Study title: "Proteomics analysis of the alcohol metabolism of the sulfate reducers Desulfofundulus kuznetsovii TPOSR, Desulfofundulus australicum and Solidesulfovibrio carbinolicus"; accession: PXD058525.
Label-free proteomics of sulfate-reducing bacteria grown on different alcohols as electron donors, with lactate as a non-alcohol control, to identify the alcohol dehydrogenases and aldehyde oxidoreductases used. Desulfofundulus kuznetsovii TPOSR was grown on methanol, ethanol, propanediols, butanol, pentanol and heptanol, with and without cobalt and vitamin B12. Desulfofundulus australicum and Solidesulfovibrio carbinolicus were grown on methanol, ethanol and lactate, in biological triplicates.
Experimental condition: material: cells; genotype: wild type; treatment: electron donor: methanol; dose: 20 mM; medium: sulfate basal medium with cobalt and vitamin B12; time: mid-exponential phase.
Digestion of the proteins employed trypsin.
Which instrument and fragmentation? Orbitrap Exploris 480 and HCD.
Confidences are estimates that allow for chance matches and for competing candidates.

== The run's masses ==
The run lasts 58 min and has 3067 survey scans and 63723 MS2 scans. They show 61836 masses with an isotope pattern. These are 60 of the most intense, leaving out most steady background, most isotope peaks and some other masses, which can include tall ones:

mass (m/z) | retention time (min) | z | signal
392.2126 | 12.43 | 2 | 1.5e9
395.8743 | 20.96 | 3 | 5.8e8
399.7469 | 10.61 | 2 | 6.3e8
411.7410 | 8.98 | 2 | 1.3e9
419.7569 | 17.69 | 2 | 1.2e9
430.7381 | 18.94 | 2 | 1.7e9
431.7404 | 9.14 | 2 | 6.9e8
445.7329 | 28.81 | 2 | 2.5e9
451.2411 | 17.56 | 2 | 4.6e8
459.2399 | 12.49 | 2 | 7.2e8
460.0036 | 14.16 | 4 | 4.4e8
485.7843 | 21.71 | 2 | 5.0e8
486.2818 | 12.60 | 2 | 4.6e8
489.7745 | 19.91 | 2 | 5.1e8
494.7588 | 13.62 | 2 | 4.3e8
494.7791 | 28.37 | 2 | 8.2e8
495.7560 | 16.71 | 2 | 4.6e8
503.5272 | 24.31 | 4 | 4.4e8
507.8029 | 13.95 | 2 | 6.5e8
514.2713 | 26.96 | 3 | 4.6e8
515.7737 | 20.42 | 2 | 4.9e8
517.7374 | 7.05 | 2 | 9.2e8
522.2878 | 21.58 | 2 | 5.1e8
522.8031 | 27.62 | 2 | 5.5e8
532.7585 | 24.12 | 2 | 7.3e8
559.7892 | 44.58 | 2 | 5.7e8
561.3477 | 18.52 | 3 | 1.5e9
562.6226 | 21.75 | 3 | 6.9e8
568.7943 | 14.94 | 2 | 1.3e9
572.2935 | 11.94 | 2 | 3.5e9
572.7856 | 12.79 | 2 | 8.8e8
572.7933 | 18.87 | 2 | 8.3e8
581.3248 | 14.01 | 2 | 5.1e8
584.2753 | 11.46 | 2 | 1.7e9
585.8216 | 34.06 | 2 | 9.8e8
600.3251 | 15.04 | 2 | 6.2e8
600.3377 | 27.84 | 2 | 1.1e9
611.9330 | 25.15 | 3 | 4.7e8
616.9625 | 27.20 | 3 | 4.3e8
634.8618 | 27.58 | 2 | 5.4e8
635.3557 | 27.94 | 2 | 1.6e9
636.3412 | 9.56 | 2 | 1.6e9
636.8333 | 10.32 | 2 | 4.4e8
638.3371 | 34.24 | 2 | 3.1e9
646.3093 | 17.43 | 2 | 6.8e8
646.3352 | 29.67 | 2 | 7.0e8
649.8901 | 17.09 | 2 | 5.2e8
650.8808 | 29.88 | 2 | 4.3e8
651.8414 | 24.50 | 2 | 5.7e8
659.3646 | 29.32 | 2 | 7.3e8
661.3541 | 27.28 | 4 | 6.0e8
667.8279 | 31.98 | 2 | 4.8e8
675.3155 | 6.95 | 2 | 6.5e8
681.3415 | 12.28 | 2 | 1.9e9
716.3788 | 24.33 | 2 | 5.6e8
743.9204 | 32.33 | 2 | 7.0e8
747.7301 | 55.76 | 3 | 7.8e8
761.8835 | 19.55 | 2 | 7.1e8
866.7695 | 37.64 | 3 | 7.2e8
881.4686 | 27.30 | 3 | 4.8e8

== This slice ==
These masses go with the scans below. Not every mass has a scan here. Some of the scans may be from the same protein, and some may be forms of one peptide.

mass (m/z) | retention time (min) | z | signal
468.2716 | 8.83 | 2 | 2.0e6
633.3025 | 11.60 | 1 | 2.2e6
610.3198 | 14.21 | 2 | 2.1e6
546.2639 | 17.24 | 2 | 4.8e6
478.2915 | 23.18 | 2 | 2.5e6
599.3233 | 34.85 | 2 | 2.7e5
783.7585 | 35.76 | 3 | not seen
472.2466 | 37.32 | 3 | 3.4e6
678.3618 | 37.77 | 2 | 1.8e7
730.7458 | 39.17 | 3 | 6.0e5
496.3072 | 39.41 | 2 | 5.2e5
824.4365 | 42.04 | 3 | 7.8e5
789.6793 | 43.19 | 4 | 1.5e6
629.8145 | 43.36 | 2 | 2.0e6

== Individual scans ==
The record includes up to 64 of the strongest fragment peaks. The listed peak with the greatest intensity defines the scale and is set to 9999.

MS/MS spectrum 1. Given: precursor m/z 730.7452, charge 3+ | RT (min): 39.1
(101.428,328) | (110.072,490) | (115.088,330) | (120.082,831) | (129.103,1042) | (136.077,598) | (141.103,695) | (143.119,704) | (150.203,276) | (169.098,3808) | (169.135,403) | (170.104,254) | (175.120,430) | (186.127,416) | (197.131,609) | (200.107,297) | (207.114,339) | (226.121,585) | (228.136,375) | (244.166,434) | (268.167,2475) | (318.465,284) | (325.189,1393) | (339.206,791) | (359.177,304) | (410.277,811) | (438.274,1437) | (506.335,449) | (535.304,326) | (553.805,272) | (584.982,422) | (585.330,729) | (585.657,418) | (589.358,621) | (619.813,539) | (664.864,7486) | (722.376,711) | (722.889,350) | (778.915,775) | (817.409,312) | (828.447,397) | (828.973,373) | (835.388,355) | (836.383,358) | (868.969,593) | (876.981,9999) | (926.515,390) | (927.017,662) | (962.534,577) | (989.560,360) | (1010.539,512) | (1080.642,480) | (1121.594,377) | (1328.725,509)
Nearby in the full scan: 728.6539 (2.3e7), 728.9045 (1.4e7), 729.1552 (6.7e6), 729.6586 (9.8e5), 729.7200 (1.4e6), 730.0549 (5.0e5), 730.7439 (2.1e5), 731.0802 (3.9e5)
Suggested sequence: GIPAVPVIDPNGVLMGEISRR
Est. probability: 90%
Interpreted peaks:
  141.103 PA-28 internal
  143.119 a2
  169.098 PA internal
  169.135 VP-28 internal
  170.104 PA internal isotope
  175.120 y1
  197.131 VP internal
  268.167 b3
  339.206 b4
  410.277 a5
  438.274 b5
  664.864 y12^2+
  722.376 y13^2+
  778.915 y14^2+
  828.447 y15^2+
  876.981 y16^2+
  926.515 y17^2+
  927.017 y17^2+ isotope
  1328.725 y12

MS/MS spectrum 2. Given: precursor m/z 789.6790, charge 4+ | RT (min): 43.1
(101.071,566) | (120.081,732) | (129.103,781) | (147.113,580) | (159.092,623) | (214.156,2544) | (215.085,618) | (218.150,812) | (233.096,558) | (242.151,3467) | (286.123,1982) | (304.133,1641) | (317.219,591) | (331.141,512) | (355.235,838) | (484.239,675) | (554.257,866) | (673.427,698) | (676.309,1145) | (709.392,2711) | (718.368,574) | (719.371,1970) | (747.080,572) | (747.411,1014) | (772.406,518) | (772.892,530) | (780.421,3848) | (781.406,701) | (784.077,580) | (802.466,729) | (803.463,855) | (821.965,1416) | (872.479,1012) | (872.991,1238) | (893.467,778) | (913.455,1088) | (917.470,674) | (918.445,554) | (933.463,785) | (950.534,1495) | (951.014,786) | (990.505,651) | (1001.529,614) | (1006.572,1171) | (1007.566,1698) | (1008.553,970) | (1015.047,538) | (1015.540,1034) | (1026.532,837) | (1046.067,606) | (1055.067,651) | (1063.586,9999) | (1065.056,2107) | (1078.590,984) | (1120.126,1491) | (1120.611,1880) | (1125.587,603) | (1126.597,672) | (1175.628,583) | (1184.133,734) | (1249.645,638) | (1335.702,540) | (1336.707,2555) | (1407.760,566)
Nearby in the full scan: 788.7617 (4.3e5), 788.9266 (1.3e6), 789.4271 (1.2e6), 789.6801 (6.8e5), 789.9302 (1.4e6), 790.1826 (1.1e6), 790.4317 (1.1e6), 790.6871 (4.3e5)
Suggested sequence: MTAMAGLLQLPEGVTPHALVVLGHPAQEFK
Est. probability: 99%
Interpreted peaks:
  101.071 immonium Q
  120.081 immonium F
  129.103 y1-18
  147.113 y1
  214.156 LQ-28 internal
  215.085 b2-18
  233.096 b2
  242.151 LQ internal
  286.123 b3-18
  304.133 b3
  355.235 LLQ internal
  484.239 PEGVT internal
  676.309 b7
  709.392 y20^3+
  719.371 y6
  747.080 y21^3+
  747.411 y21^3+ isotope
  821.965 y15^2+
  872.479 y16^2+
  913.455 y8
  917.470 b9
  950.534 y18^2+
  1015.047 y19^2+
  1015.540 y19^2+ isotope
  1026.532 y9
  1055.067 y20-17^2+
  1063.586 y20^2+
  1120.126 y21^2+
  1125.587 y10
  1126.597 y10 isotope
  1175.628 y22-17^2+
  1184.133 y22^2+

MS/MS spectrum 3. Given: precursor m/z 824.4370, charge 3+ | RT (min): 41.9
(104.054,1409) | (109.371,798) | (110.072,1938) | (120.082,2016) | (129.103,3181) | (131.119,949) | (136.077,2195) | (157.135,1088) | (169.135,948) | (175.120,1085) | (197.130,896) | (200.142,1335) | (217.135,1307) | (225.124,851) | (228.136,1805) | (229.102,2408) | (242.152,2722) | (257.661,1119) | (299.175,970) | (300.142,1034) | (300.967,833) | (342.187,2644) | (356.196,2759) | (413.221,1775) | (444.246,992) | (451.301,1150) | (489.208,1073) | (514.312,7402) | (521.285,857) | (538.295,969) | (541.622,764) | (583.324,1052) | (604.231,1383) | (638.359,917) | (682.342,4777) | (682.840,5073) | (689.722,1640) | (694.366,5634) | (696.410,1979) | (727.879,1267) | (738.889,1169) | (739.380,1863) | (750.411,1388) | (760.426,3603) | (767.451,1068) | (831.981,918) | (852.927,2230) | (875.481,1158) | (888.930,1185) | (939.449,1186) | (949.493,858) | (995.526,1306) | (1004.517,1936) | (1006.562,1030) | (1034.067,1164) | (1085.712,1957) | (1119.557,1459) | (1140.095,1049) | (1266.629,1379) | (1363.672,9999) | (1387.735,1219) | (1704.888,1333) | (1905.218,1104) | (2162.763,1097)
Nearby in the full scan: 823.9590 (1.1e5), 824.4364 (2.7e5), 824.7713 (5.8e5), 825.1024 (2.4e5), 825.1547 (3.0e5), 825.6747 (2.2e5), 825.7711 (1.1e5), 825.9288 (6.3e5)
Suggested sequence: LQNLNIAPMIPFDEDFVPGGKR
Est. probability: 99%
Interpreted peaks:
  104.054 immonium M
  120.082 immonium F
  169.135 VP-28 internal
  175.120 y1
  197.130 VP internal
  200.142 NL-28 internal
  225.124 b2-17
  228.136 NL internal
  229.102 PM internal
  242.152 b2
  257.661 y5^2+
  299.175 NIA internal
  300.142 APM internal
  342.187 PMI internal
  356.196 b3
  514.312 y5
  583.324 b5
  604.231 PFDED internal
  682.342 y12^2+
  682.840 y12^2+ isotope
  696.410 b6
  738.889 y13^2+
  750.411 b7-17
  767.451 b7
  852.927 y15^2+
  875.481 y8
  995.526 b9
  1004.517 y9
  1119.557 y10
  1140.095 b21-18^2+
  1266.629 y11
  1363.672 y12

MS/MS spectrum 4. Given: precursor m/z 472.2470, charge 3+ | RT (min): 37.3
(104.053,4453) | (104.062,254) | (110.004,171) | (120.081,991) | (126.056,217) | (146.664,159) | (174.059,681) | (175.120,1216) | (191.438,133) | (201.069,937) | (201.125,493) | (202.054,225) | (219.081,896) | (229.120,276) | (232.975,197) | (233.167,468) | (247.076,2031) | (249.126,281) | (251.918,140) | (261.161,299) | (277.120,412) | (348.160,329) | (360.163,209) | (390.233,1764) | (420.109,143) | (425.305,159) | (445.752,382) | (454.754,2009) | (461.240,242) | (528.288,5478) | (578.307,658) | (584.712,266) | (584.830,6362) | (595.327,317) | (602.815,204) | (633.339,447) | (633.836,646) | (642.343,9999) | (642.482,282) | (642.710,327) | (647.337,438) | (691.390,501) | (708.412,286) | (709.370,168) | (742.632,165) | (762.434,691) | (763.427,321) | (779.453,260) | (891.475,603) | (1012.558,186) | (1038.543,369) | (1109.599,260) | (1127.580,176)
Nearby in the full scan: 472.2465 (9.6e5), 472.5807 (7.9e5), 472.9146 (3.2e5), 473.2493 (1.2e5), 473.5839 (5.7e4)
Suggested sequence: MDLFEALYTRR
Est. probability: 99%
Interpreted peaks:
  104.053 immonium M
  120.081 immonium F
  175.120 y1
  201.125 DL-28 internal
  219.081 a2
  229.120 DL internal
  233.167 LF-28 internal
  247.076 b2
  249.126 FE-28 internal
  261.161 LF internal
  277.120 FE internal
  348.160 FEA internal
  360.163 b3
  390.233 y6^2+
  445.752 y7-18^2+
  454.754 y7^2+
  461.240 LFEA internal
  528.288 y8^2+
  578.307 y4-17
  584.830 y9^2+
  595.327 y4
  633.339 y10-18^2+
  633.836 y10-17^2+
  642.343 y10^2+
  691.390 y5-17
  708.412 y5
  762.434 y6-17
  779.453 y6
  891.475 y7-17
  1038.543 y8-17

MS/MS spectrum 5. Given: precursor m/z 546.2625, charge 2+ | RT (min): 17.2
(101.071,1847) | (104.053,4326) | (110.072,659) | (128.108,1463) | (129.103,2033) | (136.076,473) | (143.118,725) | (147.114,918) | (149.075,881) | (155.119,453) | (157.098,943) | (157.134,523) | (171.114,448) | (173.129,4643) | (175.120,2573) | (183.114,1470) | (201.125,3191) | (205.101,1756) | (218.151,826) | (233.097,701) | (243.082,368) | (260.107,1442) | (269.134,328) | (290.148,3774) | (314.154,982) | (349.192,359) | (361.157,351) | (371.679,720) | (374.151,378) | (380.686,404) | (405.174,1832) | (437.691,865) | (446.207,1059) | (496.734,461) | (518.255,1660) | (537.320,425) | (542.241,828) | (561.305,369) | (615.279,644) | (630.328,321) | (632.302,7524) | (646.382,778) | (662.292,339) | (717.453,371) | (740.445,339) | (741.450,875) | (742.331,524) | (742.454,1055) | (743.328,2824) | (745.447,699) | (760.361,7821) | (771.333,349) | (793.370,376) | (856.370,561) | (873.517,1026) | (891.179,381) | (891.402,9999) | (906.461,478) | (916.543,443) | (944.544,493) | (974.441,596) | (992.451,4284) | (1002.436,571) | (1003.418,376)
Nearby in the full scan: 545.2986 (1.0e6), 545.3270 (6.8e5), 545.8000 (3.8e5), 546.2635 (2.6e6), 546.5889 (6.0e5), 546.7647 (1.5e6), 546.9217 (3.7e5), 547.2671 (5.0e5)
Suggested sequence: unidentified

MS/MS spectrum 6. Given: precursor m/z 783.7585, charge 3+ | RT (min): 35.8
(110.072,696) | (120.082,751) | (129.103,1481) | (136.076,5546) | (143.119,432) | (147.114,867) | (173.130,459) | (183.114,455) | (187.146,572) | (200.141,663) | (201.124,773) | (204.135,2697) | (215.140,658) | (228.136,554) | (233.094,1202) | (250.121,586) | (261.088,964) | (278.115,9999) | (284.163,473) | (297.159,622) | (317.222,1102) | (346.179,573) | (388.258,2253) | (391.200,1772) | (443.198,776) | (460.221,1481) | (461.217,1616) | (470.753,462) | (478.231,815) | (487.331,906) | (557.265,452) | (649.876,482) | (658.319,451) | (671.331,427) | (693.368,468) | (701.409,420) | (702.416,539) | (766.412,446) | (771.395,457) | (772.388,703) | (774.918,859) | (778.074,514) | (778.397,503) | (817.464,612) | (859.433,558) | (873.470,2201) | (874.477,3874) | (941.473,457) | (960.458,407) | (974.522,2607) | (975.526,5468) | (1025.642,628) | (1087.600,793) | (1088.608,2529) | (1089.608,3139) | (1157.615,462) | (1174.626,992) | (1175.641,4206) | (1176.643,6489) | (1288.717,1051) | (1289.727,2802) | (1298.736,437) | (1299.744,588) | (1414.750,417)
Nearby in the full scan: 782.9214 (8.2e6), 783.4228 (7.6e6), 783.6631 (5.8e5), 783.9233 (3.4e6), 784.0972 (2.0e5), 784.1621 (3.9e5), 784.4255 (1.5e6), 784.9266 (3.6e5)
Suggested sequence: no reliable match
Some peaks fit a peptide that may have been co-isolated: YNLSLTGDDVVALGK, charge 2, m/z 782.92; its peaks: y1 147.114, y2 204.135, b2 278.115, y4 388.258, b3 391.200, b4 478.231, y9 873.470, y11 1087.600, y12 1174.626

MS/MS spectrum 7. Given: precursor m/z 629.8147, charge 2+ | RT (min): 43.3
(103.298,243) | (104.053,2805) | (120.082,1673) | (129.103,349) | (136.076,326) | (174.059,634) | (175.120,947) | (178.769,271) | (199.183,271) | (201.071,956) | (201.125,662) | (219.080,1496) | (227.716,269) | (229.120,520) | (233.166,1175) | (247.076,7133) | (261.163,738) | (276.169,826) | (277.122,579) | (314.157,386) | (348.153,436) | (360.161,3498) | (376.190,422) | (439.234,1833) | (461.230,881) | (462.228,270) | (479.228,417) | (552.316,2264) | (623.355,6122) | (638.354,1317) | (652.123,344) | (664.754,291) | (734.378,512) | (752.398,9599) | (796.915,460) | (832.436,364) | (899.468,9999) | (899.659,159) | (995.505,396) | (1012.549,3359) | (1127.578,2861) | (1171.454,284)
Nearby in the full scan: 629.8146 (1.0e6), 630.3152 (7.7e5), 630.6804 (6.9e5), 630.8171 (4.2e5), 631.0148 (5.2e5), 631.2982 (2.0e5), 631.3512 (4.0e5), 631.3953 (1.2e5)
Compared with scan 4, this peptide measures about 156.10 Da lighter. Recurring here: that scan's b2, b3 and y1. Shifted by that mass: that scan's y4 to 439.234 (y3 here), y5 to 552.316 (y4 here), y6 to 623.355 (y5 here).
Suggested sequence: MDLFEALYTR
Est. probability: 99%
Interpreted peaks:
  104.053 immonium M
  120.082 immonium F
  136.076 immonium Y
  175.120 y1
  201.125 DL-28 internal
  219.080 a2
  229.120 DL internal
  233.166 LF-28 internal
  247.076 b2
  261.163 LF internal
  276.169 y2
  277.122 FE internal
  360.161 b3
  376.190 DLF internal
  439.234 y3
  552.316 y4
  623.355 y5
  752.398 y6
  899.468 y7
  1012.549 y8
  1127.578 y9

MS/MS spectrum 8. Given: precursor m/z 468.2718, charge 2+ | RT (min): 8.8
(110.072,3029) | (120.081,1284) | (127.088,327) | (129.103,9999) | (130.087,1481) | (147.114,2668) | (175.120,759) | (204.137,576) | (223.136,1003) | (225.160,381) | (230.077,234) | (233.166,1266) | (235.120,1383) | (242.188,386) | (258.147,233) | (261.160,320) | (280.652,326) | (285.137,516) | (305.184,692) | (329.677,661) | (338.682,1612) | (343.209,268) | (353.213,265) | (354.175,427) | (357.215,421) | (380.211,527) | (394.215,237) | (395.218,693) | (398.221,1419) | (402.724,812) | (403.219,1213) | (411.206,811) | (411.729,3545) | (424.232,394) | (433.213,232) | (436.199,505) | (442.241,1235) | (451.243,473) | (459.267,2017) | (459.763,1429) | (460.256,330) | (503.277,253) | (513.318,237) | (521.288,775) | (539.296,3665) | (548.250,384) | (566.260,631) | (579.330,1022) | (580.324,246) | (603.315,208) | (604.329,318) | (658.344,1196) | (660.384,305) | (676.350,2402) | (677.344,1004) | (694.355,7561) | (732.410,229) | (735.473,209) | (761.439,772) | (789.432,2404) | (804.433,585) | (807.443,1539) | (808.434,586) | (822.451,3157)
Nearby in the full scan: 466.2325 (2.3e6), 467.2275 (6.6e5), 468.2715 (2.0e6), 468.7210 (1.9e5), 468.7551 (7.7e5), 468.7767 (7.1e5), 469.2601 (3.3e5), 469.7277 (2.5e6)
Suggested sequence: LKDRFEK
Est. probability: 99%
Interpreted peaks:
  120.081 immonium F
  129.103 y1-18
  130.087 y1-17
  147.114 y1
  225.160 b2-17
  242.188 b2
  258.147 y2-18
  357.215 b3
  395.218 b6^2+
  402.724 y6-18^2+
  403.219 y6-17^2+
  411.729 y6^2+
  459.267 precursor-18^2+
  459.763 precursor-17^2+
  513.318 b4
  548.250 DRFE internal
  579.330 y4
  660.384 b5
  676.350 y5-18
  694.355 y5
  761.439 a6
  789.432 b6
  804.433 y6-18
  822.451 y6

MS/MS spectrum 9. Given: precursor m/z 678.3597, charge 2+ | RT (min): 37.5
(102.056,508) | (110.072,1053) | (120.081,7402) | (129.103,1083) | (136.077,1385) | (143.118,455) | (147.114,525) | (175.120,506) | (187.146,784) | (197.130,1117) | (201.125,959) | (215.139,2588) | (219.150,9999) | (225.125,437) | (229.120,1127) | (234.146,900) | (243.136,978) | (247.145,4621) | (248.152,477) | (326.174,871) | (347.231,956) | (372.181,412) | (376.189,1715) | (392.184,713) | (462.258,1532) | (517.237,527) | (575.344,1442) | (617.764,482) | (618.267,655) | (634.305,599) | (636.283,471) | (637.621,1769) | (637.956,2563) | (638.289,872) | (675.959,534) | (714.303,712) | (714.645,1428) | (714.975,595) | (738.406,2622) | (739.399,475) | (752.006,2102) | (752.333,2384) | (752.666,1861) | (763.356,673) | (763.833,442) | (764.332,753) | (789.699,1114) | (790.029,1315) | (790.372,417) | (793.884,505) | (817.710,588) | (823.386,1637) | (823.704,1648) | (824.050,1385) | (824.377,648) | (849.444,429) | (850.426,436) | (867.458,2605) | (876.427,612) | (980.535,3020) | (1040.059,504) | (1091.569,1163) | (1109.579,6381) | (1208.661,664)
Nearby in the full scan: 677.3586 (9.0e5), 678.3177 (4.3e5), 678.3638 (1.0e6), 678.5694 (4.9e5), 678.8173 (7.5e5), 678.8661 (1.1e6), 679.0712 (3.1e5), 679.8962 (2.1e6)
Suggested sequence: FVELEYLDLSK
Est. probability: 99%
Interpreted peaks:
  102.056 immonium E
  120.081 immonium F
  129.103 y1-18
  136.077 immonium Y
  147.114 y1
  201.125 LS internal
  215.139 EL-28 internal
  219.150 a2
  225.125 EL-18 internal
  229.120 VE internal
  234.146 y2
  243.136 EL internal
  247.145 b2
  347.231 y3
  372.181 ELE internal
  376.189 b3
  392.184 YLD internal
  462.258 y4
  575.344 y5
  738.406 y6
  849.444 y7-18
  850.426 y7-17
  867.458 y7
  980.535 y8
  1091.569 y9-18
  1109.579 y9

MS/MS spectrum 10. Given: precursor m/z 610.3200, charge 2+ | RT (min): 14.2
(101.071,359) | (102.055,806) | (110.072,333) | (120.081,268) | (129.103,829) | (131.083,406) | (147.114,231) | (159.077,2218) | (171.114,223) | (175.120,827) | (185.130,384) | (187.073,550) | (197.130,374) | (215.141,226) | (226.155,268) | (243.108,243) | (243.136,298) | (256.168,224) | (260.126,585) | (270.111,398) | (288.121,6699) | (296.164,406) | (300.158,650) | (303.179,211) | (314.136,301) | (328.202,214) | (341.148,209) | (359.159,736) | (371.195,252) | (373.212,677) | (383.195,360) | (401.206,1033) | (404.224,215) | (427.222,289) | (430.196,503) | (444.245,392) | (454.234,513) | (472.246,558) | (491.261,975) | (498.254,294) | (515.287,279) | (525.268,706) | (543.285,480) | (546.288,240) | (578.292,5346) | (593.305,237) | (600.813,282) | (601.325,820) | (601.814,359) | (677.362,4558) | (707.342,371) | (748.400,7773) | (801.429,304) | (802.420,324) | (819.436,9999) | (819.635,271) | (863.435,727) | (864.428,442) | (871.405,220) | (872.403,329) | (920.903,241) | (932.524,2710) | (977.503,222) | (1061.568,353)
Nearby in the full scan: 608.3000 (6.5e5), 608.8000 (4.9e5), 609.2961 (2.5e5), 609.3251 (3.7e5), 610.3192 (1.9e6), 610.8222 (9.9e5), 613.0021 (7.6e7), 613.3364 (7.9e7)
Suggested sequence: TGEIAAVSSTQR
Est. probability: 99%
Interpreted peaks:
  101.071 immonium Q
  102.055 immonium E
  131.083 a2
  159.077 b2
  171.114 AV internal
  175.120 y1
  185.130 IA internal
  187.073 GE internal
  215.141 EI-28 internal
  243.136 EI internal
  256.168 IAA internal
  260.126 a3
  270.111 b3-18
  288.121 b3
  300.158 GEI internal
  303.179 y2
  371.195 GEIA internal
  373.212 a4
  383.195 b4-18
  401.206 b4
  404.224 y3
  444.245 a5
  454.234 b5-18
  472.246 b5
  491.261 y4
  515.287 a6
  525.268 b6-18
  543.285 b6
  578.292 y5
  601.814 precursor-17^2+
  677.362 y6
  748.400 y7
  801.429 y8-18
  819.436 y8
  932.524 y9
  1061.568 y10

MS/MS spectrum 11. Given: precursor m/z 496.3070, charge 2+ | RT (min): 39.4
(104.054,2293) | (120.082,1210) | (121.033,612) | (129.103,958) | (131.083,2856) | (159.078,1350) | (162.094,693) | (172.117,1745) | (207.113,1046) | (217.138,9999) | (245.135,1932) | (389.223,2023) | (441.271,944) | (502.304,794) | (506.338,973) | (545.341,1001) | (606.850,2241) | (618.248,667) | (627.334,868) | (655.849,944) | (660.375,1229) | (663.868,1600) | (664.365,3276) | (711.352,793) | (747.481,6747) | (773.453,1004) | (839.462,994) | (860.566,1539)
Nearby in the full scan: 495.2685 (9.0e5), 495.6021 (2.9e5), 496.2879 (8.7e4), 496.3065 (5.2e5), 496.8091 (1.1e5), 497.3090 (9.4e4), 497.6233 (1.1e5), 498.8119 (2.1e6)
Suggested sequence: MILQFLVK
Est. probability: 90%
Interpreted peaks:
  104.054 immonium M
  120.082 immonium F
  129.103 y1-18
  217.138 a2
  245.135 b2
  502.304 ILQF internal
  506.338 y4
  747.481 y6
  860.566 y7

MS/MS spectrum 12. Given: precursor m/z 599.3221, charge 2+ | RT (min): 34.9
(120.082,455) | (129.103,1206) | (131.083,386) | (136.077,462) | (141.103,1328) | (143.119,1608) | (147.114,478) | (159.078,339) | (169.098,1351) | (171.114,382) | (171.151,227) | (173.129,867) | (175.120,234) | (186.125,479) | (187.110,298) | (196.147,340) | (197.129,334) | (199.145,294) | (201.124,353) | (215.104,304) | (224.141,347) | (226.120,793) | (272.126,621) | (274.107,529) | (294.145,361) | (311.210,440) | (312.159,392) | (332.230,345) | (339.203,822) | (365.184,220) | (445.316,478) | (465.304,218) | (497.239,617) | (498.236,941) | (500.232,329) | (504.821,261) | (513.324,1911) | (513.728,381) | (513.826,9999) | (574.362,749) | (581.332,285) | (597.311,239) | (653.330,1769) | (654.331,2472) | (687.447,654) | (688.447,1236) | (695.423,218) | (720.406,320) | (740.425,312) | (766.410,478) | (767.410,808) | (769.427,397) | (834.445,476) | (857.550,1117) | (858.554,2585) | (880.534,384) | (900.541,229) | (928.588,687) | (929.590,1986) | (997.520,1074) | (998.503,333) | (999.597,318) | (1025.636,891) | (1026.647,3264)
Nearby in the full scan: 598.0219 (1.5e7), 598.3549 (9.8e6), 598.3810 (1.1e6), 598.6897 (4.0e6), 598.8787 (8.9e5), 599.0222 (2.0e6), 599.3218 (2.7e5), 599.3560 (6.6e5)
Suggested sequence: TVYNGLDIFR
Est. probability: 90%
Interpreted peaks:
  120.082 immonium F
  136.077 immonium Y
  173.129 a2
  175.120 y1
  201.124 b2
  720.406 y6
  834.445 y7
  997.520 y8

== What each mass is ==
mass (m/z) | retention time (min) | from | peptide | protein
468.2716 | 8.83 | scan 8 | LKDRFEK | fbp
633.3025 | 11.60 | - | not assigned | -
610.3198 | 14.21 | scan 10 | TGEIAAVSSTQR | fbp
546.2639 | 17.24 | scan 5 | not assigned | -
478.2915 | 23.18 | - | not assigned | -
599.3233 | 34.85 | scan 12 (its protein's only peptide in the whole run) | TVYNGLDIFR | Oxaloacetate decarboxylase, alpha subunit (A0A1M4TY29) (rests on one peptide)
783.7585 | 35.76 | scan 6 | not assigned | -
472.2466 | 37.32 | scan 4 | MDLFEALYTRR | Nitroreductase family protein (A0A4P6HN77)
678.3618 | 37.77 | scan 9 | FVELEYLDLSK | Probable membrane transporter protein (A0A4P6HNG0)
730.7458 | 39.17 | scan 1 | GIPAVPVIDPNGVLMGEISRR | CBS domain-containing protein (A0A4P6HIX7)
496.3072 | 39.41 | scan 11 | MILQFLVK | CBS domain-containing protein (A0A4P6HIX7)
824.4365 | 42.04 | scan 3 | LQNLNIAPMIPFDEDFVPGGKR | Probable membrane transporter protein (A0A4P6HNG0)
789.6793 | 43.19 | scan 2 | MTAMAGLLQLPEGVTPHALVVLGHPAQEFK | Nitroreductase family protein (A0A4P6HN77)
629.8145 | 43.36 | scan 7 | MDLFEALYTR | Nitroreductase family protein (A0A4P6HN77)

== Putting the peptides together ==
- Scans 1 and 11: 2 peptides of CBS domain-containing protein (C3Y92_04365, A0A4P6HIX7, Solidesulfovibrio carbinolicus). These scans cover residues 123-151 of its 153 residues.
- Scans 2, 4 and 7: 3 peptides of Nitroreductase family protein (C3Y92_15275, A0A4P6HN77, Solidesulfovibrio carbinolicus). These scans cover residues 1-11 and 125-154 of its 169 residues.
- Scans 3 and 9: 2 peptides of Probable membrane transporter protein (C3Y92_13505, A0A4P6HNG0, Solidesulfovibrio carbinolicus). These scans cover residues 225-246 and 369-379 of its 419 residues.
- Scans 8 and 10: 2 peptides of Fructose-1,6-bisphosphate aldolase/phosphatase (fbp, A0A1M5BGF4, Desulfofundulus australicus). These scans cover residues 208-219 and 356-362 of its 364 residues.